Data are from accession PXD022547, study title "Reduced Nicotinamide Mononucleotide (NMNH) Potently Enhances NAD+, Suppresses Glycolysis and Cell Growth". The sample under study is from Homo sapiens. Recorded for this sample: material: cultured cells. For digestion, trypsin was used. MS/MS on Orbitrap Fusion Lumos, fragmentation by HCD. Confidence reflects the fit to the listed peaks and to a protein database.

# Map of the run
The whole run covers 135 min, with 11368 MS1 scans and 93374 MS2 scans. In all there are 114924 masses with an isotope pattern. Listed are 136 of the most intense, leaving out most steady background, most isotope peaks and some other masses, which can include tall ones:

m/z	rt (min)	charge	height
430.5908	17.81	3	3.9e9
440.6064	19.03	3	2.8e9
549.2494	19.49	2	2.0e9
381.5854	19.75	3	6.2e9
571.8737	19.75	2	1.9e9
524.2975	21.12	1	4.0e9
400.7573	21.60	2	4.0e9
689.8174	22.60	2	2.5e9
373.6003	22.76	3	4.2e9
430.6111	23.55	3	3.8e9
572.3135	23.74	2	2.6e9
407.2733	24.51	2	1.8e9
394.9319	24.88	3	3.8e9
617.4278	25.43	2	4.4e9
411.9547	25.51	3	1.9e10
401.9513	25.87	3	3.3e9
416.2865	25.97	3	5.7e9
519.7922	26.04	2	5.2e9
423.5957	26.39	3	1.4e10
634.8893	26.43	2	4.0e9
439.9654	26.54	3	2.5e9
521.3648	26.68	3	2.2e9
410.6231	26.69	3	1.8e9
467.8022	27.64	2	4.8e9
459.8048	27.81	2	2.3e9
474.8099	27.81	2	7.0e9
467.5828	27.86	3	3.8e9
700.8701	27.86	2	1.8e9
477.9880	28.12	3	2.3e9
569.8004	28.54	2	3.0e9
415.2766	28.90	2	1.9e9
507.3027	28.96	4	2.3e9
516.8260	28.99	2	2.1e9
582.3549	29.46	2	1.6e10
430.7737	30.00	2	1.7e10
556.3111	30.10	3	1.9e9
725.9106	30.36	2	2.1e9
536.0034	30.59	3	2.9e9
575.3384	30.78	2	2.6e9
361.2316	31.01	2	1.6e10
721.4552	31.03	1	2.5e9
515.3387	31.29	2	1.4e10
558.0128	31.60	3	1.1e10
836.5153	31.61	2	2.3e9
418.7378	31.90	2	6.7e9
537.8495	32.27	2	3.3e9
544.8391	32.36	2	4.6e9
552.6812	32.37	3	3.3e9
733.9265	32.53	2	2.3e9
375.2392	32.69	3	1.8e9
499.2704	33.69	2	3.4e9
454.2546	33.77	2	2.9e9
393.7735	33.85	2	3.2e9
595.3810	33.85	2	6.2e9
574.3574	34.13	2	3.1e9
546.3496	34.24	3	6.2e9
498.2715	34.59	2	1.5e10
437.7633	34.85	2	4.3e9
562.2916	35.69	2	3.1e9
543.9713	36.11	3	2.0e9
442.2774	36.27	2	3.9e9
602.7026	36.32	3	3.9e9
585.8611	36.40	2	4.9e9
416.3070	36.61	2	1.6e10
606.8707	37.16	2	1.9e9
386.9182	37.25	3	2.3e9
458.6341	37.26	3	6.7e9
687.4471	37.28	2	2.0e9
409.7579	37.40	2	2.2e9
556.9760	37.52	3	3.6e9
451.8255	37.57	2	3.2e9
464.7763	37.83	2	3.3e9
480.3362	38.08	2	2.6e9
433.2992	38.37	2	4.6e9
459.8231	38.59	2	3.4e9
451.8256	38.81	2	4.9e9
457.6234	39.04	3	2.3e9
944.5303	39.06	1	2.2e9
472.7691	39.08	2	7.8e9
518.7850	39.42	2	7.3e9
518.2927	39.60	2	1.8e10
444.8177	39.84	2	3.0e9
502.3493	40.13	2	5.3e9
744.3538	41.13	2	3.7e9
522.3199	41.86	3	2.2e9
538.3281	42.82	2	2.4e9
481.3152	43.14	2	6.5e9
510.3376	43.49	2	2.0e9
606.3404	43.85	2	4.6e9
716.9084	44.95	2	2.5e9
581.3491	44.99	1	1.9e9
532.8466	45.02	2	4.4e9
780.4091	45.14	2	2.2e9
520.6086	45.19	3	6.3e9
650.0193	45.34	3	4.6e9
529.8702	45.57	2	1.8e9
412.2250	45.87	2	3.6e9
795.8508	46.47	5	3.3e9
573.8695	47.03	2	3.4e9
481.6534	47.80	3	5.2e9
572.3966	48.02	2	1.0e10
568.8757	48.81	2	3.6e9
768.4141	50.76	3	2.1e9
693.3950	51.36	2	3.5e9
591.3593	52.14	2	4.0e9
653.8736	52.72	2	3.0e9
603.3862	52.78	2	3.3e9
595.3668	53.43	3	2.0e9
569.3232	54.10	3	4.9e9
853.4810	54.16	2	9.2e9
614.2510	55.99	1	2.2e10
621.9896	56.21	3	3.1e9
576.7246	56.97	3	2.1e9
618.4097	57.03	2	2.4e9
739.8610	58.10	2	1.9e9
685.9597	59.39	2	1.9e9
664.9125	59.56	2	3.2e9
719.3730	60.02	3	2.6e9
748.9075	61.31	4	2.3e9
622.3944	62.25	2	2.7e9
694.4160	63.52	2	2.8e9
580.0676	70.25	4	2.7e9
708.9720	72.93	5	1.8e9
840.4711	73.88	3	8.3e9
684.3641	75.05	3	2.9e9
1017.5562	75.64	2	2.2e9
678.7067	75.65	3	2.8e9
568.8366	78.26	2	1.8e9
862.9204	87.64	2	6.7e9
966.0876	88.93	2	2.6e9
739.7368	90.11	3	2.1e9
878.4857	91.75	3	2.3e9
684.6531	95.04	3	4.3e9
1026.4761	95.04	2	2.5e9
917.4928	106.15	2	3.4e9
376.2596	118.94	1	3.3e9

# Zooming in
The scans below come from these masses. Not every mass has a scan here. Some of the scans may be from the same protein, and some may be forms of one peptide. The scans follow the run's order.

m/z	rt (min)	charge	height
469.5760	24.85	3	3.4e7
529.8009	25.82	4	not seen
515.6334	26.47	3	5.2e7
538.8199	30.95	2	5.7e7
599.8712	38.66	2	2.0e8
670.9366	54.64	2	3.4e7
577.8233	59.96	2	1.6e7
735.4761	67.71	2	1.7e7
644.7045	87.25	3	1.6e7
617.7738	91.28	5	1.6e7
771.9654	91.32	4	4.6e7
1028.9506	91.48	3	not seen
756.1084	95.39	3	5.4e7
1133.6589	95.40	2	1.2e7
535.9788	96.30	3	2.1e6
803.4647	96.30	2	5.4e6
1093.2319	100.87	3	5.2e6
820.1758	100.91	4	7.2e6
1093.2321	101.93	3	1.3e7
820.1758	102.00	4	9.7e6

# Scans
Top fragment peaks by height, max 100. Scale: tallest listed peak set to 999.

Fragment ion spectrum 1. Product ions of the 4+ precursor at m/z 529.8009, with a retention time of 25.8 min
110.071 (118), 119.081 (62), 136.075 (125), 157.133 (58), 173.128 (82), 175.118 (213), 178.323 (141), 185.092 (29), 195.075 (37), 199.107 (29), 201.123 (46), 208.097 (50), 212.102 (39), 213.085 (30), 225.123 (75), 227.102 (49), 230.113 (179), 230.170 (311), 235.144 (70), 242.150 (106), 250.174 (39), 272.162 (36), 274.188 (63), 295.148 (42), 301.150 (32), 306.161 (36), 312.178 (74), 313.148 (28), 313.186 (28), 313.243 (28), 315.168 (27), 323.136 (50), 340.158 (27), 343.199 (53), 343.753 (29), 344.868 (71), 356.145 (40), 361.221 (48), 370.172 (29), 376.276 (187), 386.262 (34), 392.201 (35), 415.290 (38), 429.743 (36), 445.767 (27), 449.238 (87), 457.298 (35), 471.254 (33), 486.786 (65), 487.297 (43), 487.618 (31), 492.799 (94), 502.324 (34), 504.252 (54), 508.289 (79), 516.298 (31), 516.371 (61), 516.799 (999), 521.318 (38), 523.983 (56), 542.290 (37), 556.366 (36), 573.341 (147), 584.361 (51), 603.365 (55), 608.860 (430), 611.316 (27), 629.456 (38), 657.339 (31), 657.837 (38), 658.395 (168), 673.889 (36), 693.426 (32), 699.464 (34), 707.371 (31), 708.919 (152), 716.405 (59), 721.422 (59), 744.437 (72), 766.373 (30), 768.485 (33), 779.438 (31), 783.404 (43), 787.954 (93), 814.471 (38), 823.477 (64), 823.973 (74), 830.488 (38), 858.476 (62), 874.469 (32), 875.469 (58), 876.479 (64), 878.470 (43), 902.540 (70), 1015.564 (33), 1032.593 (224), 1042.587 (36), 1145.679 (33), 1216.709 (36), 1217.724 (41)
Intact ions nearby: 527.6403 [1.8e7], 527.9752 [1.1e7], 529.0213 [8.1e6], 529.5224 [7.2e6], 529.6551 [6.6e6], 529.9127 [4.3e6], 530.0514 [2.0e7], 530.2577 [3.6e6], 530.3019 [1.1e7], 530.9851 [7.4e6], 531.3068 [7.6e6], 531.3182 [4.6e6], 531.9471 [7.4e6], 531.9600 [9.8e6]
What it could be:
1. LQTQASATVAIPK[TMT6plex]EHHR - near certain, 99%
From: Vigilin (HDLBP, Q00341)
Ions assigned:
| m/z | ion |
|---|---|
| 110.071 | imm. H |
| 173.128 | int(TV-CO) |
| 175.118 | y(1) |
| 201.123 | int(TV) |
| 212.102 | int(QT-H2O) |
| 225.123 | y(3) 2+ |
| 230.113 | int(QT) |
| 230.170 | whole tag |
| 242.150 | b(2) |
| 272.162 | int(ATV) |
| 295.148 | y(2)-NH3 |
| 301.150 | int(TQA) |
| 312.178 | y(2) |
| 343.199 | b(3) |
| 344.868 | y(6) 3+ |
| 449.238 | y(3) |
| 471.254 | b(4) |
| 508.289 | y(6)-NH3 2+ |
| 516.799 | y(6) 2+ |
| 542.290 | b(5) |
| 573.341 | y(7) 2+ |
| 584.361 | int(PK[TMT6plex]E) |
| 608.860 | y(8) 2+ |
| 611.316 | b(6)-H2O |
| 658.395 | y(9) 2+ |
| 708.919 | y(10) 2+ |
| 721.422 | int(PK[TMT6plex]EH) |
| 744.437 | y(11) 2+ |
| 779.438 | y(12)-NH3 2+ |
| 783.404 | b(8)-H2O |
| 787.954 | y(12) 2+ |
| 814.471 | y(13)-H2O 2+ |
| 823.477 | y(13) 2+ |
| 823.973 | y(13) 2+ 13C |
| 858.476 | int(PK[TMT6plex]EHH) |
| 1015.564 | y(6)-NH3 |
| 1032.593 | y(6) |
| 1145.679 | y(7) |
| 1216.709 | y(8) |

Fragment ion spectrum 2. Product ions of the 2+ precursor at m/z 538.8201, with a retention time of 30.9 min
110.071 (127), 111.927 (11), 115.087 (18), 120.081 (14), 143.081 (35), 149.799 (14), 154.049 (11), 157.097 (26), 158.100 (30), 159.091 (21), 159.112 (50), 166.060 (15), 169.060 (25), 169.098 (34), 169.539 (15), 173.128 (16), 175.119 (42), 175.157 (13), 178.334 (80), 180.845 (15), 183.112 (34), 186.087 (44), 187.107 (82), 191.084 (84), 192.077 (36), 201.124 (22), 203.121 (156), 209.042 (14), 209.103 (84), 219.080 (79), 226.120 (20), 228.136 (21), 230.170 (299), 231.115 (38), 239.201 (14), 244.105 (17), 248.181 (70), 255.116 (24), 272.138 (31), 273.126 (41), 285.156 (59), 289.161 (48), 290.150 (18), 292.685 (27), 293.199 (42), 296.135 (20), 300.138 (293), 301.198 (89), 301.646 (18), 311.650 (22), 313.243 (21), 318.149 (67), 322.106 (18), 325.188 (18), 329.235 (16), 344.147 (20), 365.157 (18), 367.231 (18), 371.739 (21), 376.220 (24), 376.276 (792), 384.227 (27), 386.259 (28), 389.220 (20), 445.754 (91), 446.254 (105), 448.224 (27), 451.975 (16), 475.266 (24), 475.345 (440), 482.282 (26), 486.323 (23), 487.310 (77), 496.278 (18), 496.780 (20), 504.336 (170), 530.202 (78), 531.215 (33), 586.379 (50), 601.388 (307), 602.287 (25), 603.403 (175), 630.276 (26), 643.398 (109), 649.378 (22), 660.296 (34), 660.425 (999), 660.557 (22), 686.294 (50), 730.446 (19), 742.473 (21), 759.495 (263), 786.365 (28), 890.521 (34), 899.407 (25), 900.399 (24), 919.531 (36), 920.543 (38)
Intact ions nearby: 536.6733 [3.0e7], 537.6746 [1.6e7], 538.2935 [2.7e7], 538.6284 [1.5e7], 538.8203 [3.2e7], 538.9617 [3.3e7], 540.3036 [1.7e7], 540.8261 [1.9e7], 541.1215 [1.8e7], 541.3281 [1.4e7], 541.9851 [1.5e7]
What it could be:
1. VSMVGQVK[TMT6plex] - near certain, 99%
From: Protein phosphatase methylesterase 1 (PPME1, Q9Y570)
Ions assigned:
| m/z | ion |
|---|---|
| 157.097 | int(VG) |
| 159.112 | a(2) |
| 169.098 | b(2)-H2O |
| 186.087 | int(GQ) |
| 187.107 | b(2) |
| 191.084 | int(SM-CO) |
| 203.121 | int(MV-CO) |
| 219.080 | int(SM) |
| 228.136 | int(QV) |
| 230.170 | whole tag |
| 231.115 | int(MV) |
| 285.156 | int(VGQ) |
| 290.150 | a(3) |
| 300.138 | b(3)-H2O |
| 318.149 | b(3) |
| 371.739 | y(5)-NH3 2+ |
| 376.276 | y(1) |
| 384.227 | int(VGQV) |
| 475.345 | y(2) |
| 586.379 | y(3)-NH3 |
| 603.403 | y(3) |
| 643.398 | y(4)-NH3 |
| 660.425 | y(4) |
| 742.473 | y(5)-NH3 |
| 759.495 | y(5) |

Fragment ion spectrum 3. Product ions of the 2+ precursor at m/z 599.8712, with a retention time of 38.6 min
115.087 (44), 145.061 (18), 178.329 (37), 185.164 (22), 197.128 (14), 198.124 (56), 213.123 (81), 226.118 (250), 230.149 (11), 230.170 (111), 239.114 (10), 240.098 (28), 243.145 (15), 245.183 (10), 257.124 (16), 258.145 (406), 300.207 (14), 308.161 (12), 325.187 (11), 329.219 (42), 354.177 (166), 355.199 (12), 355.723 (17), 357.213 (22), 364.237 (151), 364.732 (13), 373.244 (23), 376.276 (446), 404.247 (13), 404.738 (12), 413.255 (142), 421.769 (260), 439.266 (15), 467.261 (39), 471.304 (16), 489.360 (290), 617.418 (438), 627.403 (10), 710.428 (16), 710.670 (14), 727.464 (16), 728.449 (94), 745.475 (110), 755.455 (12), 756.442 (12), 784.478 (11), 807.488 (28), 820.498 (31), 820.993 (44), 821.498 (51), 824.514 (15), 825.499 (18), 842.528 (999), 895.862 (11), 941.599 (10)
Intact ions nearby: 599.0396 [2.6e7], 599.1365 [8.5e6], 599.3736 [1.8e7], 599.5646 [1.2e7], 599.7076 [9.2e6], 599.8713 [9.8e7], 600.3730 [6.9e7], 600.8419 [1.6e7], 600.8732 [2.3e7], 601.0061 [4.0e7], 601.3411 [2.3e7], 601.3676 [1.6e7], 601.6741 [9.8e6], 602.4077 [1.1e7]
What it could be:
1. SGLVPQQIK[TMT6plex] - near certain, 99%
From: Vigilin (HDLBP, Q00341)
Ions assigned:
| m/z | ion |
|---|---|
| 145.061 | b(2) |
| 197.128 | int(VP) |
| 198.124 | int(PQ-CO) |
| 226.118 | int(PQ) |
| 230.149 | a(3) |
| 230.170 | whole tag |
| 257.124 | int(QQ) |
| 258.145 | b(3) |
| 325.187 | int(VPQ) |
| 329.219 | a(4) |
| 354.177 | int(PQQ) |
| 357.213 | b(4) |
| 364.732 | y(4)-NH3 2+ |
| 373.244 | y(4) 2+ |
| 376.276 | y(1) |
| 413.255 | y(5)-NH3 2+ |
| 421.769 | y(5) 2+ |
| 467.261 | int(PQQI) |
| 471.304 | y(6) 2+ |
| 489.360 | y(2) |
| 617.418 | y(3) |
| 727.464 | y(4)-H2O |
| 728.449 | y(4)-NH3 |
| 745.475 | y(4) |
| 825.499 | y(5)-NH3 |
| 842.528 | y(5) |
| 941.599 | y(6) |

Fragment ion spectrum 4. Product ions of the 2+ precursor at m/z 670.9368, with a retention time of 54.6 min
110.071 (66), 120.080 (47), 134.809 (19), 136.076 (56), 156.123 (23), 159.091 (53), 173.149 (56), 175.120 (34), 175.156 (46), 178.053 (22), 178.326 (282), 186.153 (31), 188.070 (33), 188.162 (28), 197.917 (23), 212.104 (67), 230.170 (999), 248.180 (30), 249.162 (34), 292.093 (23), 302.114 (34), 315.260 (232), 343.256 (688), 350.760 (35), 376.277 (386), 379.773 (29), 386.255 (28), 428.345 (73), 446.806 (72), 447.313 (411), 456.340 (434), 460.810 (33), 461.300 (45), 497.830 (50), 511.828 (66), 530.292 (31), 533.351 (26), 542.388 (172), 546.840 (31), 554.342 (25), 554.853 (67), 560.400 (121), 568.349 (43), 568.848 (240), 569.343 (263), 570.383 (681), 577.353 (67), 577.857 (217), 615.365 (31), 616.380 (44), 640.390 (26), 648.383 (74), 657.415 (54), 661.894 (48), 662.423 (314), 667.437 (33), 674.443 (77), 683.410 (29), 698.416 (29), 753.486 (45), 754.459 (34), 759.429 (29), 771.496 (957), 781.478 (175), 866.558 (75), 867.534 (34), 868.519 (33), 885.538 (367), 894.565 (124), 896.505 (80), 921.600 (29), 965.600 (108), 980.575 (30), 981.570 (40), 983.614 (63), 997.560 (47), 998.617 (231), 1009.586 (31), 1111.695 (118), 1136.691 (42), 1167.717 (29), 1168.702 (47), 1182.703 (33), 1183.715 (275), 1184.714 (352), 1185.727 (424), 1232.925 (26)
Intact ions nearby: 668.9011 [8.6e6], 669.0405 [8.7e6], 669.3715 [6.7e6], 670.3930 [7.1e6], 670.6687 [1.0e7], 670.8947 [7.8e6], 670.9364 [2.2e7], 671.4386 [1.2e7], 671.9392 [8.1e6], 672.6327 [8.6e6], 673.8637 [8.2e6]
What it could be:
1. [TMT6plex]-LLNPNIAK[TMT6plex] - near certain, 99%
From: Uridine phosphorylase 1 (UPP1, Q16831)
Ions assigned:
| m/z | ion |
|---|---|
| 212.104 | int(NP) |
| 230.170 | whole tag |
| 315.260 | a(1) |
| 343.256 | b(1) |
| 376.277 | y(1) |
| 386.255 | y(5) 2+ |
| 428.345 | a(2) |
| 447.313 | y(2) |
| 456.340 | b(2) |
| 542.388 | a(3) |
| 560.400 | y(3) |
| 570.383 | b(3) |
| 657.415 | y(4)-NH3 |
| 662.423 | parent-NH3 2+ |
| 667.437 | b(4) |
| 674.443 | y(4) |
| 753.486 | a(5) |
| 771.496 | y(5) |
| 781.478 | b(5) |
| 868.519 | y(6)-NH3 |
| 885.538 | y(6) |
| 894.565 | b(6) |
| 965.600 | b(7) |
| 998.617 | y(7) |

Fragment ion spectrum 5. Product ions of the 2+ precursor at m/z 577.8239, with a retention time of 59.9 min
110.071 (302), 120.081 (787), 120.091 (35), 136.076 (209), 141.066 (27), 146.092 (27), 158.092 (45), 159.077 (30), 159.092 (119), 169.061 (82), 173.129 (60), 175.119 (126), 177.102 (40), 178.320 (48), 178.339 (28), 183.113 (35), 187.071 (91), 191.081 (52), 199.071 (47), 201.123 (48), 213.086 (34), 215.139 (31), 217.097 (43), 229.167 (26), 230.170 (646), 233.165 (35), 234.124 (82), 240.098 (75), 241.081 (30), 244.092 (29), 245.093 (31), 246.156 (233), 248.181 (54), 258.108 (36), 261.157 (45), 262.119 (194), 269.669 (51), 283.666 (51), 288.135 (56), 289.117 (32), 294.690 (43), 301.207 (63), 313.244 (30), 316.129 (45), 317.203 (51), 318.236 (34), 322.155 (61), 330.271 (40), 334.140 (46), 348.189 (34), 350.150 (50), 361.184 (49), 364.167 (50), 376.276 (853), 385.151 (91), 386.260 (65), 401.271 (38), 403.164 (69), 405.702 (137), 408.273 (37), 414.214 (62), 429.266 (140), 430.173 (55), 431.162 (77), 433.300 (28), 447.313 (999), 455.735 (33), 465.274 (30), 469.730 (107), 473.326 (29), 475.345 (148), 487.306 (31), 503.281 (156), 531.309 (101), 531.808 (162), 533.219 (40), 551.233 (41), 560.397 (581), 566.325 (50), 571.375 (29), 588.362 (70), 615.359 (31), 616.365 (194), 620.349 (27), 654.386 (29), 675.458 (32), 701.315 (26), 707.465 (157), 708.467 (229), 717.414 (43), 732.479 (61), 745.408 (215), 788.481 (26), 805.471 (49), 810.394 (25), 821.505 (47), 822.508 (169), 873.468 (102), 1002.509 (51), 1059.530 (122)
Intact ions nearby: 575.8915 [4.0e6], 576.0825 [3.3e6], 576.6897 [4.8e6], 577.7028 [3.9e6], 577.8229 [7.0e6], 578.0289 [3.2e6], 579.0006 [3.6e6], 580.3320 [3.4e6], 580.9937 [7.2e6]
What it could be:
1. EGFNFLAK[TMT6plex] - near certain, 99%
From: Ubiquitin-like modifier-activating enzyme ATG7 (ATG7, O95352)
Ions assigned:
| m/z | ion |
|---|---|
| 120.081 | imm. F |
| 159.077 | a(2) |
| 169.061 | b(2)-H2O |
| 187.071 | b(2) |
| 230.170 | whole tag |
| 316.129 | b(3)-H2O |
| 334.140 | b(3) |
| 376.276 | y(1) |
| 430.173 | b(4)-H2O |
| 447.313 | y(2) |
| 560.397 | y(3) |
| 707.465 | y(4) |
| 821.505 | y(5) |

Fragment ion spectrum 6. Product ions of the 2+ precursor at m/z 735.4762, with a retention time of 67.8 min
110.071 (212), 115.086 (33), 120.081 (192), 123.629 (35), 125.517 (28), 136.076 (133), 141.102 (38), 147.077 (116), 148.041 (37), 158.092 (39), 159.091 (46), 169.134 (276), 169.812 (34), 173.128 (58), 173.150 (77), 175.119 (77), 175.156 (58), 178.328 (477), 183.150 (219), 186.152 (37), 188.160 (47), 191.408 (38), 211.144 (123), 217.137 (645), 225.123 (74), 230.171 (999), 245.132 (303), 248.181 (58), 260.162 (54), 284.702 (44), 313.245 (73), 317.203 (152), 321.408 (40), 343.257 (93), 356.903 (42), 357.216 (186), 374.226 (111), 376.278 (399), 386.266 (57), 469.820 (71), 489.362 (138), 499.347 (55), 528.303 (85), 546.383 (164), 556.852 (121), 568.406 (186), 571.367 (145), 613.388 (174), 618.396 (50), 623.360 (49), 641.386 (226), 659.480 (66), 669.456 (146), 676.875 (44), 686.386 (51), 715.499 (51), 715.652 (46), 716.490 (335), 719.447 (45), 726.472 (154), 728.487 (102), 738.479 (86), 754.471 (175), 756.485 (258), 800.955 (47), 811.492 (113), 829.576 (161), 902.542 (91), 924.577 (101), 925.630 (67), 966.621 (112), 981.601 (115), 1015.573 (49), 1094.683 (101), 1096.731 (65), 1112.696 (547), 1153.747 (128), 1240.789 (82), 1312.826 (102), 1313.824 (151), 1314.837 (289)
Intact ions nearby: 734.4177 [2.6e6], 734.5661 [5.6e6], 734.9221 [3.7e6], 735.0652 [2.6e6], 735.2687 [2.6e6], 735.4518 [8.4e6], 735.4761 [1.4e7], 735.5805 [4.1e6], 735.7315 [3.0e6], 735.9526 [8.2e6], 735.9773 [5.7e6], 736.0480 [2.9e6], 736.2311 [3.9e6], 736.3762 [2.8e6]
What it could be:
1. [TMT6plex]-SGPGLIGLGIK[TMT6plex] - near certain, 99%
From: Superkiller complex protein 3 (SKIC3, Q6PGP7)
Ions assigned:
| m/z | ion |
|---|---|
| 230.171 | whole tag |
| 317.203 | b(1) |
| 374.226 | b(2) |
| 376.278 | y(1) |
| 489.362 | y(2) |
| 528.303 | b(4) |
| 546.383 | y(3) |
| 613.388 | a(5) |
| 641.386 | b(5) |
| 716.490 | y(5) |
| 726.472 | parent-H2O 2+ |
| 754.471 | b(6) |
| 811.492 | b(7) |
| 829.576 | y(6) |
| 924.577 | b(8) |
| 925.630 | y(7)-NH3 |
| 981.601 | b(9) |
| 1094.683 | b(10) |
| 1096.731 | y(9) |
| 1153.747 | y(10) |

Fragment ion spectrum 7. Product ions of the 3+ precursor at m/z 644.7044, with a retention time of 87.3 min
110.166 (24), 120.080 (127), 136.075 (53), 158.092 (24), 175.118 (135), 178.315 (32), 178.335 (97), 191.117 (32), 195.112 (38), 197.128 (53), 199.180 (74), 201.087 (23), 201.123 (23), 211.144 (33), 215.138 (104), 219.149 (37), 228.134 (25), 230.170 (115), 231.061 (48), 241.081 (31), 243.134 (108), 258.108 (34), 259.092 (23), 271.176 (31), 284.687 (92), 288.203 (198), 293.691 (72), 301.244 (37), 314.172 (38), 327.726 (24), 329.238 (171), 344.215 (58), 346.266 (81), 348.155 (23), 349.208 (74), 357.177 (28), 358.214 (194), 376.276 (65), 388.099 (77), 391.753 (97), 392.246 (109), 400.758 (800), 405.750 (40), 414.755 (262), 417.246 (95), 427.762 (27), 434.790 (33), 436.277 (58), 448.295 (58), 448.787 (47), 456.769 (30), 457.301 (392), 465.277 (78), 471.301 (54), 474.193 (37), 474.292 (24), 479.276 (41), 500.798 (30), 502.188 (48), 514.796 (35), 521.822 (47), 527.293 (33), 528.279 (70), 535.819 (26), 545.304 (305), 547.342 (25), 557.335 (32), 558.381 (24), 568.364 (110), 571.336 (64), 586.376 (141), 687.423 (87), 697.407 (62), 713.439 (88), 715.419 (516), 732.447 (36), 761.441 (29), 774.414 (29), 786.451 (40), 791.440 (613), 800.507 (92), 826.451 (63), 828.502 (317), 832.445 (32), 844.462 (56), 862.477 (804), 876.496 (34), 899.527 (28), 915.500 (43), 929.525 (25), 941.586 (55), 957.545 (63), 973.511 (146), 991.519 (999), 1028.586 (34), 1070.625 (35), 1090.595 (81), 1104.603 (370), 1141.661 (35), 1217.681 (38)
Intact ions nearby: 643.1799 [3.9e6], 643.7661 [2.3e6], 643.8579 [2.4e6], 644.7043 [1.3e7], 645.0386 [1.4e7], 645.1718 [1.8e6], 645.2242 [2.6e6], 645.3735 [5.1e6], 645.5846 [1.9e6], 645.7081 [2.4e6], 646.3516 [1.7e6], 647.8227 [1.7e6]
What it could be:
1. [TMT6plex]-MALGLQRARSTTELR - toss-up, 50%
2. something unlisted - toss-up, 50%
From: Hypoxia-inducible factor 3-alpha (HIF3A, Q9Y2N7), if the peptide is right
Ions assigned:
| m/z | ion |
|---|---|
| 158.092 | y(1)-NH3 |
| 175.118 | y(1) |
| 230.170 | whole tag |
| 271.176 | y(2)-NH3 |
| 288.203 | y(2) |
| 417.246 | y(3) |
| 535.819 | b(8) 2+ |
| 545.304 | y(9) 2+ |
| 786.451 | y(14) 2+ |
| 844.462 | y(7)-H2O |
| 862.477 | y(7) |
| 915.500 | y(8)-H2O |
| 1070.625 | b(8) |
| 1217.681 | y(10) |

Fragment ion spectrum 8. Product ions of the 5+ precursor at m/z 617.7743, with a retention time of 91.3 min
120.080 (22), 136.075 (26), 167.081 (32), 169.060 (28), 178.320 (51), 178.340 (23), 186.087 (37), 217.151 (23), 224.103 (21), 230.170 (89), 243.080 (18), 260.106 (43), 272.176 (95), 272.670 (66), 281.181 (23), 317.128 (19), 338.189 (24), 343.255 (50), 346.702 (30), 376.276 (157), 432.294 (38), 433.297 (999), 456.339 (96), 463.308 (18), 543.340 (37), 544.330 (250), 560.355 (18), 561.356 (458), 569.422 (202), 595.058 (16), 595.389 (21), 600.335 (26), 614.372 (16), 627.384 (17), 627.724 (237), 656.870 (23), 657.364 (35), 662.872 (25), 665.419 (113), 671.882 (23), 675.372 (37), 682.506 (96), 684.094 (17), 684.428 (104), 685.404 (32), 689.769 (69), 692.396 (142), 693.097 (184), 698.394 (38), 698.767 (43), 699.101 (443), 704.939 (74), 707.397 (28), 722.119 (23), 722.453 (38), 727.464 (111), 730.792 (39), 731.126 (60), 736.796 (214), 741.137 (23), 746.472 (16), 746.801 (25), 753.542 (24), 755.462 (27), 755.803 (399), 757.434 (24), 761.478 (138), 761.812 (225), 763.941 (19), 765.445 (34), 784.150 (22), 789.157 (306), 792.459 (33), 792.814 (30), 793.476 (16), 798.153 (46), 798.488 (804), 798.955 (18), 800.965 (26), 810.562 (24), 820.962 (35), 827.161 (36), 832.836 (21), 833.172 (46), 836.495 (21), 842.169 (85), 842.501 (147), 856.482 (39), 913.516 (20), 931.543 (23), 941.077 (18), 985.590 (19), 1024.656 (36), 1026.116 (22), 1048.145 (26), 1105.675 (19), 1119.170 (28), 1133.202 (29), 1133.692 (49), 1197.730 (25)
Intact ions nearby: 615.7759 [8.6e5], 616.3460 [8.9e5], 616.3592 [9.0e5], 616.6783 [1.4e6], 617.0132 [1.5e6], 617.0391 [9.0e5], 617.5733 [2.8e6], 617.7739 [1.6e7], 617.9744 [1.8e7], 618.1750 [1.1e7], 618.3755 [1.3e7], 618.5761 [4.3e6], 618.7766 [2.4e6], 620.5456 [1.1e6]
What it could be:
1. [TMT6plex]-LLLLAGVDRLDK[TMT6plex]DLTIGQMQGK[TMT6plex] - near certain, 99%
From: Protein phosphatase methylesterase 1 (PPME1, Q9Y570)
Ions assigned:
| m/z | ion |
|---|---|
| 186.087 | int(GQ) |
| 217.151 | y(2) 2+ |
| 230.170 | whole tag |
| 260.106 | int(QM) |
| 272.670 | y(3)-NH3 2+ |
| 281.181 | y(3) 2+ |
| 317.128 | int(GQM) |
| 338.189 | y(4)-NH3 2+ |
| 343.255 | b(1) |
| 346.702 | y(4) 2+ |
| 376.276 | y(1) |
| 433.297 | y(2) |
| 456.339 | b(2) |
| 544.330 | y(3)-NH3 |
| 561.356 | y(3) |
| 569.422 | b(3) |
| 614.372 | parent-NH3 5+ |
| 627.724 | b(13) 3+ |
| 665.419 | b(14) 3+ |
| 675.372 | y(4)-NH3 |
| 682.506 | b(4) |
| 692.396 | y(4) |
| 699.101 | b(15) 3+ |
| 704.939 | b(11) 2+ |
| 736.796 | b(16) 3+ |
| 753.542 | b(5) |
| 755.803 | b(17) 3+ |
| 798.488 | b(18) 3+ |
| 810.562 | b(6) |
| 842.169 | b(19) 3+ |
| 842.501 | b(19) 3+ 13C |
| 941.077 | b(13) 2+ |
| 1024.656 | b(8) |
| 1048.145 | b(15) 2+ |
| 1133.202 | b(17) 2+ |

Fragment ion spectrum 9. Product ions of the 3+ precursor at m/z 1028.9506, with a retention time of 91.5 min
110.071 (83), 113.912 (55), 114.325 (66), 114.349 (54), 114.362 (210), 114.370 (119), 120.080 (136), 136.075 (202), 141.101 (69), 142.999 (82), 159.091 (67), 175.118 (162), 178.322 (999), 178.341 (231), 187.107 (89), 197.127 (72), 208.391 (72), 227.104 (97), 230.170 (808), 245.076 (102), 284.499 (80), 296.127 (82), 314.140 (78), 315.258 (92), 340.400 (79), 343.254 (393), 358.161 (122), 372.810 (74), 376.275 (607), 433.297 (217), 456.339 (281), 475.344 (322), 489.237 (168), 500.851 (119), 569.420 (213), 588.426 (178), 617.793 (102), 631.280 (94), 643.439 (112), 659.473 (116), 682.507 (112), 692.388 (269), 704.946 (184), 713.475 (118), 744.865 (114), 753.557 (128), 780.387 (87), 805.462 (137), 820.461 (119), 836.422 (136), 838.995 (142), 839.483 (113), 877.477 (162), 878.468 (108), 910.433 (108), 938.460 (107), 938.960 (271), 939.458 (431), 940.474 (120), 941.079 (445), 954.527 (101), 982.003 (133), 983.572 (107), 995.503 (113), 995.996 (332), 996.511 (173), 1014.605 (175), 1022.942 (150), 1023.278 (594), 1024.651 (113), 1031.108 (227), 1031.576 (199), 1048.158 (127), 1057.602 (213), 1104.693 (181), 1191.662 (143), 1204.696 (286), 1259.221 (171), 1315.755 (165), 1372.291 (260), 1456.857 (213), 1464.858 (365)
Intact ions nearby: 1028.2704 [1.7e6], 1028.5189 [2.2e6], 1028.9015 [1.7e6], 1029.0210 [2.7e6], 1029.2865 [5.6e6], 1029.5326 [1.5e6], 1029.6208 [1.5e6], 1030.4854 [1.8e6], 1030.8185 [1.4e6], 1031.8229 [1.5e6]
The same neutral mass as scan 8, at another charge and at about the same time. Recurring here: that scan's b(5), b(8), b(11) 2+, b(13) 2+, b(15) 2+, y(1), y(2) and y(4).
What it could be:
1. [TMT6plex]-LLLLAGVDRLDK[TMT6plex]DLTIGQMQGK[TMT6plex] - near certain, 99%
From: Protein phosphatase methylesterase 1 (PPME1, Q9Y570)
Ions assigned:
| m/z | ion |
|---|---|
| 230.170 | whole tag |
| 315.258 | a(1) |
| 343.254 | b(1) |
| 376.275 | y(1) |
| 433.297 | y(2) |
| 456.339 | b(2) |
| 569.420 | b(3) |
| 682.507 | b(4) |
| 692.388 | y(4) |
| 704.946 | b(11) 2+ |
| 753.557 | b(5) |
| 820.461 | y(5) |
| 838.995 | y(11) 2+ |
| 839.483 | y(19) 3+ |
| 877.477 | y(6) |
| 941.079 | b(13) 2+ |
| 1022.942 | parent-H2O 3+ |
| 1023.278 | parent-NH3 3+ |
| 1024.651 | b(8) |
| 1031.108 | y(14) 2+ |
| 1048.158 | b(15) 2+ |
| 1104.693 | b(16) 2+ |
| 1204.696 | y(9) |

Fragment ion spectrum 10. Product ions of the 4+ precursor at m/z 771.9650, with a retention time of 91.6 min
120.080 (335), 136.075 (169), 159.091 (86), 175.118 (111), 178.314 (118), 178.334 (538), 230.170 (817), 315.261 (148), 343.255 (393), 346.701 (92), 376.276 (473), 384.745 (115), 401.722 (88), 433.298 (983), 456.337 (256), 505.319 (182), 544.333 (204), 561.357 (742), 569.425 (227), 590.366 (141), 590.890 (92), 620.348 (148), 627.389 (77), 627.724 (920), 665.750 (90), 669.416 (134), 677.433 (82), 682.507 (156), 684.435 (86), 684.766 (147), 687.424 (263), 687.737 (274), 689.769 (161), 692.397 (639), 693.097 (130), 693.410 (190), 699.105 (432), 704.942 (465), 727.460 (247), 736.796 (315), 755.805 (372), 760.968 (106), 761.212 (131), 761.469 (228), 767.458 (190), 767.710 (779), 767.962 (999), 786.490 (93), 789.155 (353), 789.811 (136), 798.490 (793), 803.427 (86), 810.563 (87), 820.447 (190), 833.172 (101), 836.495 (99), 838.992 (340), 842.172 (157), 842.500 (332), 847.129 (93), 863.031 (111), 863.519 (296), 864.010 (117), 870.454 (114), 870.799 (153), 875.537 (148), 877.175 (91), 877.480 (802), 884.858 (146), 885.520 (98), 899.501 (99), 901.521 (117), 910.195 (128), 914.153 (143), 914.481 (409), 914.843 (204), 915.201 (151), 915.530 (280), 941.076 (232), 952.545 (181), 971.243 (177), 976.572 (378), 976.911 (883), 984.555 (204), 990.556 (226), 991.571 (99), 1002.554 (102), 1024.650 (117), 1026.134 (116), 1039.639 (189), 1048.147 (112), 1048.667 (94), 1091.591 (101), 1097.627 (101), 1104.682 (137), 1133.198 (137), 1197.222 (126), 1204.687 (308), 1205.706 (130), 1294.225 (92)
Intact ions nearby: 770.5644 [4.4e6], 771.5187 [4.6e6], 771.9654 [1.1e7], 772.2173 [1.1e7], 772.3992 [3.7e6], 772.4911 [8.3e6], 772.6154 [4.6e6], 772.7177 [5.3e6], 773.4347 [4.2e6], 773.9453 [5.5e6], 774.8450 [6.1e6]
The same neutral mass as scan 9, in a different charge state and at about the same time. The peaks in common include that scan's b(16) 2+, y(1), y(2), y(4), y(5), y(6), y(9) and y(11) 2+.
What it could be:
1. [TMT6plex]-LLLLAGVDRLDK[TMT6plex]DLTIGQMQGK[TMT6plex] - near certain, 99%
From: Protein phosphatase methylesterase 1 (PPME1, Q9Y570)
Ions assigned:
| m/z | ion |
|---|---|
| 230.170 | whole tag |
| 315.261 | a(1) |
| 343.255 | b(1) |
| 346.701 | y(4) 2+ |
| 376.276 | y(1) |
| 433.298 | y(2) |
| 456.337 | b(2) |
| 544.333 | y(3)-NH3 |
| 561.357 | y(3) |
| 569.425 | b(3) |
| 590.890 | b(9) 2+ |
| 627.724 | b(13) 3+ |
| 682.507 | b(4) |
| 687.424 | int(K[TMT6plex]DLT) |
| 687.737 | y(14) 3+ |
| 692.397 | y(4) |
| 699.105 | b(15) 3+ |
| 704.942 | b(11) 2+ |
| 736.796 | b(16) 3+ |
| 755.805 | b(17) 3+ |
| 767.458 | parent-H2O 4+ |
| 767.710 | parent-NH3 4+ |
| 767.962 | parent-NH3 4+ 13C |
| 798.490 | b(18) 3+ |
| 803.427 | y(5)-NH3 |
| 810.563 | b(6) |
| 820.447 | y(5) |
| 838.992 | y(11) 2+ |
| 842.172 | b(19) 3+ |
| 842.500 | b(19) 3+ 13C |
| 877.175 | y(20) 3+ |
| 877.480 | y(6) |
| 884.858 | b(20) 3+ |
| 941.076 | b(13) 2+ |
| 990.556 | y(7) |
| 1024.650 | b(8) |
| 1039.639 | b(15)-NH3 2+ |
| 1048.147 | b(15) 2+ |
| 1091.591 | y(8) |
| 1104.682 | b(16) 2+ |
| 1133.198 | b(17) 2+ |
| 1197.222 | b(18) 2+ |
| 1204.687 | y(9) |

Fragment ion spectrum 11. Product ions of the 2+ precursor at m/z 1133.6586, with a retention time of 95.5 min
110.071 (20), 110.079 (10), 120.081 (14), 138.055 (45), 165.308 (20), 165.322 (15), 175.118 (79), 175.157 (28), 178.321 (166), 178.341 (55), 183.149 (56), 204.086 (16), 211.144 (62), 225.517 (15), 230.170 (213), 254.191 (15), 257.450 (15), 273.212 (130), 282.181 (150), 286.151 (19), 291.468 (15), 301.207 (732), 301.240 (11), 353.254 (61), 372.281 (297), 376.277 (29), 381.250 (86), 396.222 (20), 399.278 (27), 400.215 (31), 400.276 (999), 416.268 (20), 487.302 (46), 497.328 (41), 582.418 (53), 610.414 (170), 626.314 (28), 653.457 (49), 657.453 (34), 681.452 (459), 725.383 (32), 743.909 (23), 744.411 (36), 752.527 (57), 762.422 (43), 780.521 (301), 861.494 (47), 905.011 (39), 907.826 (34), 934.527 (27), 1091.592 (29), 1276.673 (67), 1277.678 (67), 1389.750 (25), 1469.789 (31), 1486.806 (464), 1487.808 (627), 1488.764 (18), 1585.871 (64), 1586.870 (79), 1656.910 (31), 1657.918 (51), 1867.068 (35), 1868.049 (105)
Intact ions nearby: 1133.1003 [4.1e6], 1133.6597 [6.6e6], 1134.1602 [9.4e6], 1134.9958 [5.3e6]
What it could be:
1. [TMT6plex]-AVPLAVPLGQTEVFQALQR - near certain, 99%
From: THO complex subunit 6 (THOC6, Q86W42)
Ions assigned:
| m/z | ion |
|---|---|
| 120.081 | imm. F |
| 175.118 | y(1) |
| 183.149 | int(PL-CO) |
| 211.144 | int(PL) |
| 230.170 | whole tag |
| 273.212 | a(1) |
| 282.181 | int(PLA) |
| 286.151 | y(2)-NH3 |
| 301.207 | b(1) |
| 372.281 | a(2) |
| 381.250 | int(VPLA) |
| 396.222 | int(PLGQ) |
| 400.276 | b(2) |
| 416.268 | y(3) |
| 487.302 | y(4) |
| 497.328 | b(3) |
| 582.418 | a(4) |
| 610.414 | b(4) |
| 626.314 | int(PLGQTE) |
| 653.457 | a(5) |
| 681.452 | b(5) |
| 743.909 | y(13) 2+ |
| 744.411 | y(13) 2+ 13C |
| 752.527 | a(6) |
| 762.422 | y(6) |
| 780.521 | b(6) |
| 861.494 | y(7) |
| 1091.592 | y(9) |
| 1276.673 | y(11) |
| 1277.678 | y(11) 13C |
| 1389.750 | y(12) |
| 1469.789 | y(13)-NH3 |
| 1486.806 | y(13) |
| 1487.808 | y(13) 13C |
| 1585.871 | y(14) |
| 1586.870 | y(14) 13C |
| 1656.910 | y(15) |
| 1657.918 | y(15) 13C |
| 1867.068 | y(17) |

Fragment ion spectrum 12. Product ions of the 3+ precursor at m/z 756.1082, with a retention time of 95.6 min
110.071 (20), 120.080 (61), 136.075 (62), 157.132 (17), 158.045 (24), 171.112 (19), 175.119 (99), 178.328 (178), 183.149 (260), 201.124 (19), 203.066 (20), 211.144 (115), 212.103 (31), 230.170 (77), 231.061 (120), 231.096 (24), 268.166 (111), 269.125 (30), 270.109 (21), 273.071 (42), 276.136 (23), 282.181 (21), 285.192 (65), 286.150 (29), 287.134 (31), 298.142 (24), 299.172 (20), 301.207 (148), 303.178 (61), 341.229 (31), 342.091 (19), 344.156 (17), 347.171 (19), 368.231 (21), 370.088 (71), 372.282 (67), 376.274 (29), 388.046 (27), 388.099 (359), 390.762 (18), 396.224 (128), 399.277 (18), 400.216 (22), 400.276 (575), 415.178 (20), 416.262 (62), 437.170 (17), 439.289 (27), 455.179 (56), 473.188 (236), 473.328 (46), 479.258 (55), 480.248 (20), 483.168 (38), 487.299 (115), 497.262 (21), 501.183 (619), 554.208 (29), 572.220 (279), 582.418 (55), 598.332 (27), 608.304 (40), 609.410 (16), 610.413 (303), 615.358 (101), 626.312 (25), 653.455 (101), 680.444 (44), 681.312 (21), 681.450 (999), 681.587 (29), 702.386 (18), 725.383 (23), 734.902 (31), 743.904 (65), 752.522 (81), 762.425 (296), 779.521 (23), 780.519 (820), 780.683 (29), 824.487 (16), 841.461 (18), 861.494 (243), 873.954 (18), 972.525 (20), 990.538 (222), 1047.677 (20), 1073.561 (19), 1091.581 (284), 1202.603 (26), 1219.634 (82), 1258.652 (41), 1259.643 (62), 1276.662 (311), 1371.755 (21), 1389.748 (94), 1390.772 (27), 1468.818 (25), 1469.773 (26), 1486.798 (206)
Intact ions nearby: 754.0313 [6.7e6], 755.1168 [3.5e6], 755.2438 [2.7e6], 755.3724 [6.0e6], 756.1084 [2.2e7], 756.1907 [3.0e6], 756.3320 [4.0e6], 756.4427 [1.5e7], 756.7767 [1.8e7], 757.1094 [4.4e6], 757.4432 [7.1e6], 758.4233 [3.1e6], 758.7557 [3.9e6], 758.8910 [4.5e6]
The same neutral mass as scan 11, in a different charge state and at about the same time. Recurring here: scan 11's y(4), y(6), y(7), y(9), y(11), y(12), y(13) and y(13) 2+.
What it could be:
1. [TMT6plex]-AVPLAVPLGQTEVFQALQR - near certain, 99%
From: THO complex subunit 6 (THOC6, Q86W42)
Ions assigned:
| m/z | ion |
|---|---|
| 120.080 | imm. F |
| 171.112 | int(AV) |
| 175.119 | y(1) |
| 183.149 | int(PL-CO) |
| 211.144 | int(PL) |
| 230.170 | whole tag |
| 231.096 | int(TE) |
| 268.166 | int(AVP) |
| 269.125 | int(GQT-H2O) |
| 276.136 | int(FQ) |
| 282.181 | int(PLA) |
| 286.150 | y(2)-NH3 |
| 287.134 | int(GQT) |
| 299.172 | int(LGQ) |
| 301.207 | b(1) |
| 303.178 | y(2) |
| 347.171 | int(FQA) |
| 372.282 | a(2) |
| 396.224 | int(PLGQ) |
| 400.216 | int(LGQT) |
| 400.276 | b(2) |
| 416.262 | y(3) |
| 487.299 | y(4) |
| 582.418 | a(4) |
| 598.332 | y(5)-NH3 |
| 610.413 | b(4) |
| 615.358 | y(5) |
| 626.312 | int(PLGQTE) |
| 653.455 | a(5) |
| 681.450 | b(5) |
| 734.902 | y(13)-H2O 2+ |
| 743.904 | y(13) 2+ |
| 752.522 | a(6) |
| 762.425 | y(6) |
| 780.519 | b(6) |
| 861.494 | y(7) |
| 972.525 | y(8)-H2O |
| 990.538 | y(8) |
| 1047.677 | b(9) |
| 1091.581 | y(9) |
| 1219.634 | y(10) |
| 1258.652 | y(11)-H2O |
| 1259.643 | y(11)-NH3 |
| 1276.662 | y(11) |
| 1389.748 | y(12) |
| 1469.773 | y(13)-NH3 |
| 1486.798 | y(13) |

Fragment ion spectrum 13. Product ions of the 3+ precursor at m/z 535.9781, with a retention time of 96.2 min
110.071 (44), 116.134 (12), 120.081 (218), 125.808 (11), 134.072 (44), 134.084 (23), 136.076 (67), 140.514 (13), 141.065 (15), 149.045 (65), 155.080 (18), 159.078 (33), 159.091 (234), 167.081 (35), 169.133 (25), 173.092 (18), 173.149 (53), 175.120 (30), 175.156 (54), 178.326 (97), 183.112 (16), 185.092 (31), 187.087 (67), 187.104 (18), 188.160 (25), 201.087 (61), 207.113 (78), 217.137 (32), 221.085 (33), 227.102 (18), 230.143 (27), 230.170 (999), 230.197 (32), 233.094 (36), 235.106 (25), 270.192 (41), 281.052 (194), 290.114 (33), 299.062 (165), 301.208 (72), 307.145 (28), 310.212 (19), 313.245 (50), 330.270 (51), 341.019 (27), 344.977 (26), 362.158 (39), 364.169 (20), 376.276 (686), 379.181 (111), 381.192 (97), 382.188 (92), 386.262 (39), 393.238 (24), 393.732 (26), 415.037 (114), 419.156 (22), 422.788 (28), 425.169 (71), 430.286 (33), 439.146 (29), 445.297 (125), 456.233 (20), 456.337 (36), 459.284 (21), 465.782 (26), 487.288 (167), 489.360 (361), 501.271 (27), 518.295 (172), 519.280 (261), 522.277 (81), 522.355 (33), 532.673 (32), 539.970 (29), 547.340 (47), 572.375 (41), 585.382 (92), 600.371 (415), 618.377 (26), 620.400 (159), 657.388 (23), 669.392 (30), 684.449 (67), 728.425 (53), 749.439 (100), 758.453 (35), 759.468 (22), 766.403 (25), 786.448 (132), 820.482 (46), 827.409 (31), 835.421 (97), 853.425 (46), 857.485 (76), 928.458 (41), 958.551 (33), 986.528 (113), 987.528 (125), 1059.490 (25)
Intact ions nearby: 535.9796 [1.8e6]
What it could be:
1. [TMT6plex]-AWLWAEMLK[TMT6plex] - near certain, 99%
From: THO complex subunit 6 (THOC6, Q86W42)
Ions assigned:
| m/z | ion |
|---|---|
| 159.091 | imm. W |
| 230.170 | whole tag |
| 301.208 | b(1) |
| 376.276 | y(1) |
| 459.284 | a(2) |
| 487.288 | b(2) |
| 489.360 | y(2) |
| 572.375 | a(3) |
| 600.371 | b(3) |
| 620.400 | y(3) |
| 749.439 | y(4) |
| 758.453 | a(4) |
| 786.448 | b(4) |
| 820.482 | y(5) |
| 857.485 | b(5) |
| 986.528 | b(6) |
| 987.528 | b(6) 13C |

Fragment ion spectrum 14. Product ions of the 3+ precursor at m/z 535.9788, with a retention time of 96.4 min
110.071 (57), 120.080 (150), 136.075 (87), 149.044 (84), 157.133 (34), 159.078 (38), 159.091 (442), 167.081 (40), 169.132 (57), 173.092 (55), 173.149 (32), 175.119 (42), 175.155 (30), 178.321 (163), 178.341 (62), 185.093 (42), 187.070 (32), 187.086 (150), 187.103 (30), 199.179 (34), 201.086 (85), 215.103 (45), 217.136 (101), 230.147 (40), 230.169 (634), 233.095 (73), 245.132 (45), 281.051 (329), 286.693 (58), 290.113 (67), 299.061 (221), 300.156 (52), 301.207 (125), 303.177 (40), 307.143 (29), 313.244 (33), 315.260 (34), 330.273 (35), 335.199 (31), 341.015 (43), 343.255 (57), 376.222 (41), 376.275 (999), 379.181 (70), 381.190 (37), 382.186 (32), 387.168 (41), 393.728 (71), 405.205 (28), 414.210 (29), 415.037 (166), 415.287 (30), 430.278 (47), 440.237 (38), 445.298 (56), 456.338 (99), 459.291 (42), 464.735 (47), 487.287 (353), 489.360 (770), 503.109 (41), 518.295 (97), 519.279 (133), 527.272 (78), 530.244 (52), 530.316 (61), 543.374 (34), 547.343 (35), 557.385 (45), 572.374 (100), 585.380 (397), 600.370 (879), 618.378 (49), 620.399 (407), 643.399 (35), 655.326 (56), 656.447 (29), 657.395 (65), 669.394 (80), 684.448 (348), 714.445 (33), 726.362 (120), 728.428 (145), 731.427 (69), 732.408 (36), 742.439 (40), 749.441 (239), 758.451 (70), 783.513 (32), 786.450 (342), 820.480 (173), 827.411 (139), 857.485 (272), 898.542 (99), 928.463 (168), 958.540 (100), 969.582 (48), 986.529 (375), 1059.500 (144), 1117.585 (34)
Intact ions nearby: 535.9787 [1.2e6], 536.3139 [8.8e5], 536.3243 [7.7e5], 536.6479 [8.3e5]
Same precursor as scan 13 and at about the same time. The peaks in common include scan 13's b(4), b(5), b(6), y(1), y(2), y(3), y(4) and y(5).
What it could be:
1. [TMT6plex]-AWLWAEMLK[TMT6plex] - near certain, 99%
From: THO complex subunit 6 (THOC6, Q86W42)
Ions assigned:
| m/z | ion |
|---|---|
| 159.091 | imm. W |
| 173.092 | int(AE-CO) |
| 201.086 | int(AE) |
| 217.136 | int(ML-CO) |
| 230.169 | whole tag |
| 245.132 | int(ML) |
| 301.207 | b(1) |
| 376.275 | y(1) |
| 387.168 | int(WAE) |
| 459.291 | a(2) |
| 487.287 | b(2) |
| 489.360 | y(2) |
| 572.374 | a(3) |
| 600.370 | b(3) |
| 620.399 | y(3) |
| 731.427 | y(4)-H2O |
| 749.441 | y(4) |
| 758.451 | a(4) |
| 786.450 | b(4) |
| 820.480 | y(5) |
| 857.485 | b(5) |
| 958.540 | a(6) |
| 986.529 | b(6) |

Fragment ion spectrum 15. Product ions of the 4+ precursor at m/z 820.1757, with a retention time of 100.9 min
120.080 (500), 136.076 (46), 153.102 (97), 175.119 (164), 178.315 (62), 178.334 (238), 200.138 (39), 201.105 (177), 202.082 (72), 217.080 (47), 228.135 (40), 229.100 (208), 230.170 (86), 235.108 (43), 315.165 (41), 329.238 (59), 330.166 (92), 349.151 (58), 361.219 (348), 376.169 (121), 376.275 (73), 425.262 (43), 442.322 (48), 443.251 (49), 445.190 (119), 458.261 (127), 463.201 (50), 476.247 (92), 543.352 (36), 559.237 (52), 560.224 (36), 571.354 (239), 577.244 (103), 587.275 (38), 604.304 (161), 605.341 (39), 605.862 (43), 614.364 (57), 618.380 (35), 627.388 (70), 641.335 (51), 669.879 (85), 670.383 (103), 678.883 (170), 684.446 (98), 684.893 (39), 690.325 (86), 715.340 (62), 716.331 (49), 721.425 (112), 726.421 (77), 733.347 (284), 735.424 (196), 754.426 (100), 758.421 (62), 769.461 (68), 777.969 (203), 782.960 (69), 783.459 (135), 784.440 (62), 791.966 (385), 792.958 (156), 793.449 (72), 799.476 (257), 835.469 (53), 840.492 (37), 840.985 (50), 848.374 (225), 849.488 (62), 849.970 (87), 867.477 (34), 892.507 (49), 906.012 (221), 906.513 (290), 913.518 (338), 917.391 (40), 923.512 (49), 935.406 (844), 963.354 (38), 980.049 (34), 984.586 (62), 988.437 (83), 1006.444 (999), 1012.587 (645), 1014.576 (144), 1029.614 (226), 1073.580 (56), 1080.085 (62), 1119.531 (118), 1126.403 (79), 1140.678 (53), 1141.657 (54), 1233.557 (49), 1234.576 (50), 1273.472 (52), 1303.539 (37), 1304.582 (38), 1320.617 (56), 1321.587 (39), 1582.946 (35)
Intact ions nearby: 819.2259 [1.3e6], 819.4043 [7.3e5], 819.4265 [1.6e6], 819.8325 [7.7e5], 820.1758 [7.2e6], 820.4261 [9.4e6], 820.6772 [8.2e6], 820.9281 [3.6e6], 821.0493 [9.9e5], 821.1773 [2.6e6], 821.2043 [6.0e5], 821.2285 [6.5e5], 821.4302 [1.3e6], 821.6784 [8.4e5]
What it could be:
1. VLELDNVK[TMT6plex]SEIIPMFSNLASDEQDSVR - near certain, 99%
From: Serine/threonine-protein phosphatase 2A 65 kDa regulatory subunit A alpha isoform (PPP2R1A, P30153)
Ions assigned:
| m/z | ion |
|---|---|
| 120.080 | imm. F |
| 175.119 | y(1) |
| 200.138 | int(NL-CO) |
| 201.105 | int(PM-CO) |
| 202.082 | int(SN) |
| 228.135 | int(NL) |
| 229.100 | int(PM) |
| 230.170 | whole tag |
| 235.108 | int(FS) |
| 315.165 | int(SNL) |
| 330.166 | int(SEI) |
| 349.151 | int(FSN) |
| 361.219 | y(3) |
| 376.169 | int(PMF) |
| 443.251 | int(SEII) |
| 463.201 | int(PMFS) |
| 476.247 | y(4) |
| 577.244 | int(PMFSN) |
| 587.275 | y(5)-NH3 |
| 604.304 | y(5) |
| 614.364 | b(9) 2+ |
| 669.879 | b(10)-H2O 2+ |
| 670.383 | b(10)-H2O 2+ 13C |
| 678.883 | b(10) 2+ |
| 690.325 | int(PMFSNL) |
| 715.340 | y(6)-H2O |
| 726.421 | b(11)-H2O 2+ |
| 733.347 | y(6) |
| 735.424 | b(11) 2+ |
| 782.960 | b(12)-H2O 2+ |
| 783.459 | b(12)-NH3 2+ |
| 791.966 | b(12) 2+ |
| 840.492 | b(13) 2+ |
| 848.374 | y(7) |
| 906.012 | b(14) 2+ |
| 906.513 | b(14) 2+ 13C |
| 917.391 | y(8)-H2O |
| 935.406 | y(8) |
| 988.437 | y(9)-H2O |
| 1006.444 | y(9) |
| 1080.085 | b(17) 2+ |
| 1119.531 | y(10) |
| 1140.678 | b(8) |

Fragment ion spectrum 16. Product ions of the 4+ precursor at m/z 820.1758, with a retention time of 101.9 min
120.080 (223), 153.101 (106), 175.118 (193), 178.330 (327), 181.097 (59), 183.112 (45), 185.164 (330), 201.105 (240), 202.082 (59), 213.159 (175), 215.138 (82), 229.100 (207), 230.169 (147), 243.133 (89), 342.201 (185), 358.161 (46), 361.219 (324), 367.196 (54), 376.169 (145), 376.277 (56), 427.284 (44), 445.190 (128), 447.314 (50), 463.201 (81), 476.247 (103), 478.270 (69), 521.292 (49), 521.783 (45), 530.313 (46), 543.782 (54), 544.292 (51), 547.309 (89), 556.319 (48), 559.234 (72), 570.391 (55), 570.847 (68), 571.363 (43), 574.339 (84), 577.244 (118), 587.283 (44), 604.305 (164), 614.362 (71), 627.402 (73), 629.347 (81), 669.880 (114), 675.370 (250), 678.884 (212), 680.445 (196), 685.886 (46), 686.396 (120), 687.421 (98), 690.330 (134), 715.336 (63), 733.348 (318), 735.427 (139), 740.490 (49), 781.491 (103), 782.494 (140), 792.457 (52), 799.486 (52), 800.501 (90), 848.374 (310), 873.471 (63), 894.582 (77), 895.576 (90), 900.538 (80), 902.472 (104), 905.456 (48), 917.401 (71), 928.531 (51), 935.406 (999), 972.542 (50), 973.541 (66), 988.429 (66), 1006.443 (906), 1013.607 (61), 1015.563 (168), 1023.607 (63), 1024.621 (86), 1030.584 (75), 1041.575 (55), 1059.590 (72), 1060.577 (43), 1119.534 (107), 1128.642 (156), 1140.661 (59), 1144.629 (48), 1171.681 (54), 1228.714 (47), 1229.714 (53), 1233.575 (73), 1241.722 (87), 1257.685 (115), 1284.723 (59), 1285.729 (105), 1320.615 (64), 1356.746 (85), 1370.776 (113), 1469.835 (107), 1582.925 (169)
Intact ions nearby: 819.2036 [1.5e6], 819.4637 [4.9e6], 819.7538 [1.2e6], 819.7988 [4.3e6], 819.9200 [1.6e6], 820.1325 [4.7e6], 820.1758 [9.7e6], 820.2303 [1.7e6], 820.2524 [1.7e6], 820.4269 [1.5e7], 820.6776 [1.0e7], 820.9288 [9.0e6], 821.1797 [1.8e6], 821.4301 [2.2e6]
Same precursor as scan 15. Recurring here: that scan's y(3), y(4), y(5), y(6), y(7), y(8), y(9) and y(10).
What it could be:
1. VLELDNVK[TMT6plex]SEIIPMFSNLASDEQDSVR - near certain, 99%
From: Serine/threonine-protein phosphatase 2A 65 kDa regulatory subunit A alpha isoform (PPP2R1A, P30153)
Ions assigned:
| m/z | ion |
|---|---|
| 120.080 | imm. F |
| 175.118 | y(1) |
| 185.164 | a(2) |
| 201.105 | int(PM-CO) |
| 202.082 | int(SN) |
| 213.159 | b(2) |
| 215.138 | int(LE-CO) |
| 229.100 | int(PM) |
| 230.169 | whole tag |
| 243.133 | int(LE) |
| 342.201 | b(3) |
| 358.161 | int(ELD) |
| 361.219 | y(3) |
| 376.169 | int(PMF) |
| 463.201 | int(PMFS) |
| 476.247 | y(4) |
| 570.847 | b(8) 2+ |
| 574.339 | int(K[TMT6plex]SE) |
| 577.244 | int(PMFSN) |
| 587.283 | y(5)-NH3 |
| 604.305 | y(5) |
| 614.362 | b(9) 2+ |
| 669.880 | b(10)-H2O 2+ |
| 678.884 | b(10) 2+ |
| 687.421 | int(K[TMT6plex]SEI) |
| 690.330 | int(PMFSNL) |
| 715.336 | y(6)-H2O |
| 733.348 | y(6) |
| 735.427 | b(11) 2+ |
| 848.374 | y(7) |
| 917.401 | y(8)-H2O |
| 935.406 | y(8) |
| 988.429 | y(9)-H2O |
| 1006.443 | y(9) |
| 1119.534 | y(10) |
| 1233.575 | y(11) |
| 1320.615 | y(12) |
| 1356.746 | b(10) |
| 1469.835 | b(11) |
| 1582.925 | b(12) |

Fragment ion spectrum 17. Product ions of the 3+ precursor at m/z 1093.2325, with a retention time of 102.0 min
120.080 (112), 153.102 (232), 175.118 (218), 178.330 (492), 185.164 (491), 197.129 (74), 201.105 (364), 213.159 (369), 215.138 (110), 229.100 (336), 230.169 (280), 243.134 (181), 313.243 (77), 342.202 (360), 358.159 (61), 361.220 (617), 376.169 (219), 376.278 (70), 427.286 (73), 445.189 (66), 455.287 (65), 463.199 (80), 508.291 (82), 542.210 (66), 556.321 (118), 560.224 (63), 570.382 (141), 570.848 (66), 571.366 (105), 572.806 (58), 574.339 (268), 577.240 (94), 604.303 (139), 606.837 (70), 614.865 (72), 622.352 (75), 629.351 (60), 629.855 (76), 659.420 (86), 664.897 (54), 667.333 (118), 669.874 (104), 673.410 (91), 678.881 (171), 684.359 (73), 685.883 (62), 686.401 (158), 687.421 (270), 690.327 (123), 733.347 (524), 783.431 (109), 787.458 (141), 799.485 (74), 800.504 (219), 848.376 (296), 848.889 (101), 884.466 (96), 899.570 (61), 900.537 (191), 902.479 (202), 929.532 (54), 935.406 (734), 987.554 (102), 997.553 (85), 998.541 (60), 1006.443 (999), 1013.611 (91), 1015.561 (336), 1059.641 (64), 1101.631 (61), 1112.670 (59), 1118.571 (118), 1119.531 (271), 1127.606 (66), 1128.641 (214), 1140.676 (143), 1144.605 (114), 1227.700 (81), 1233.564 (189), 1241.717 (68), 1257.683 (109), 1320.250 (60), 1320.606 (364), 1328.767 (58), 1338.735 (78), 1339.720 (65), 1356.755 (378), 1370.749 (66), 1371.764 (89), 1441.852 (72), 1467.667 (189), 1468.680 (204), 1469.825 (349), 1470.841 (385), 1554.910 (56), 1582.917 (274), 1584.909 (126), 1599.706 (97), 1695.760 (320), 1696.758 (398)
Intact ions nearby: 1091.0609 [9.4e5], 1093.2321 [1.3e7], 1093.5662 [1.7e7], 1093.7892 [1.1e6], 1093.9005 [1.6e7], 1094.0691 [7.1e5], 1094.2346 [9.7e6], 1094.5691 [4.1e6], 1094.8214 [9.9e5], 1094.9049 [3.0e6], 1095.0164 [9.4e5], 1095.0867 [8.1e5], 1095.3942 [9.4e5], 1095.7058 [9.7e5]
The same neutral mass as scan 16, in a different charge state and at about the same time. Recurring here: that scan's y(5), y(6), y(7), y(8), y(9), y(10), y(11) and y(12).
What it could be:
1. VLELDNVK[TMT6plex]SEIIPMFSNLASDEQDSVR - near certain, 99%
From: Serine/threonine-protein phosphatase 2A 65 kDa regulatory subunit A alpha isoform (PPP2R1A, P30153)
Ions assigned:
| m/z | ion |
|---|---|
| 120.080 | imm. F |
| 175.118 | y(1) |
| 185.164 | a(2) |
| 201.105 | int(PM-CO) |
| 213.159 | b(2) |
| 215.138 | int(LE-CO) |
| 229.100 | int(PM) |
| 230.169 | whole tag |
| 243.134 | int(LE) |
| 342.202 | b(3) |
| 358.159 | int(ELD) |
| 361.220 | y(3) |
| 376.169 | int(PMF) |
| 455.287 | b(4) |
| 463.199 | int(PMFS) |
| 570.848 | b(8) 2+ |
| 574.339 | int(K[TMT6plex]SE) |
| 577.240 | int(PMFSN) |
| 604.303 | y(5) |
| 667.333 | b(6)-NH3 |
| 669.874 | b(10)-H2O 2+ |
| 673.410 | int(VK[TMT6plex]SE) |
| 678.881 | b(10) 2+ |
| 684.359 | b(6) |
| 686.401 | int(DNVK[TMT6plex]) |
| 687.421 | int(K[TMT6plex]SEI) |
| 690.327 | int(PMFSNL) |
| 733.347 | y(6) |
| 783.431 | b(7) |
| 848.376 | y(7) |
| 935.406 | y(8) |
| 1006.443 | y(9) |
| 1119.531 | y(10) |
| 1127.606 | b(18)-H2O 2+ |
| 1140.676 | b(8) |
| 1227.700 | b(9) |
| 1233.564 | y(11) |
| 1320.606 | y(12) |
| 1328.767 | a(10) |
| 1338.735 | b(10)-H2O |
| 1339.720 | b(10)-NH3 |
| 1356.755 | b(10) |
| 1441.852 | a(11) |
| 1467.667 | y(13) |
| 1468.680 | y(13) 13C |
| 1469.825 | b(11) |
| 1582.917 | b(12) |
| 1695.760 | y(15) |
| 1696.758 | y(15) 13C |

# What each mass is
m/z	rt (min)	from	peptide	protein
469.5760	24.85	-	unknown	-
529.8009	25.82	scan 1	LQTQASATVAIPK[TMT6plex]EHHR	HDLBP
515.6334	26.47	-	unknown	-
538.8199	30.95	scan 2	VSMVGQVK[TMT6plex]	PPME1
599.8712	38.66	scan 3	SGLVPQQIK[TMT6plex]	HDLBP
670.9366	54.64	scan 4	[TMT6plex]-LLNPNIAK[TMT6plex]	UPP1
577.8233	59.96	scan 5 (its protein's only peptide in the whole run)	EGFNFLAK[TMT6plex]	ATG7 (rests on one peptide)
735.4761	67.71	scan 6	[TMT6plex]-SGPGLIGLGIK[TMT6plex]	SKIC3
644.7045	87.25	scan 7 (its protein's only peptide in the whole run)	[TMT6plex]-MALGLQRARSTTELR (only a guess)	HIF3A, if the peptide is right (rests on one peptide)
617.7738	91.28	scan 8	[TMT6plex]-LLLLAGVDRLDK[TMT6plex]DLTIGQMQGK[TMT6plex]	PPME1
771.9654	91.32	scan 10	[TMT6plex]-LLLLAGVDRLDK[TMT6plex]DLTIGQMQGK[TMT6plex]	PPME1
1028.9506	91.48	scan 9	[TMT6plex]-LLLLAGVDRLDK[TMT6plex]DLTIGQMQGK[TMT6plex]	PPME1
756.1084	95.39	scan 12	[TMT6plex]-AVPLAVPLGQTEVFQALQR	THOC6
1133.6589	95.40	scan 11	[TMT6plex]-AVPLAVPLGQTEVFQALQR	THOC6
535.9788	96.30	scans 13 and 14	[TMT6plex]-AWLWAEMLK[TMT6plex]	THOC6
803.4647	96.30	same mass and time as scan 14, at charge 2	[TMT6plex]-AWLWAEMLK[TMT6plex]	THOC6
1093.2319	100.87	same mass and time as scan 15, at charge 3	VLELDNVK[TMT6plex]SEIIPMFSNLASDEQDSVR	PPP2R1A
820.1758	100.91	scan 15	VLELDNVK[TMT6plex]SEIIPMFSNLASDEQDSVR	PPP2R1A
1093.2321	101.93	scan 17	VLELDNVK[TMT6plex]SEIIPMFSNLASDEQDSVR	PPP2R1A
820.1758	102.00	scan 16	VLELDNVK[TMT6plex]SEIIPMFSNLASDEQDSVR	PPP2R1A

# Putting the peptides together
- Scans 1 and 3: 2 peptides of Vigilin (HDLBP, Q00341). These scans cover residues 17-25 and 147-163 of its 1268 residues.
- Scans 2, 8, 9 and 10: 2 peptides of Protein phosphatase methylesterase 1 (PPME1, Q9Y570). These scans cover residues 229-236 and 317-338 of its 386 residues.
- Scans 11, 12, 13 and 14: 2 peptides of THO complex subunit 6 (THOC6, Q86W42). These scans cover residues 4-22 and 99-107 of its 341 residues.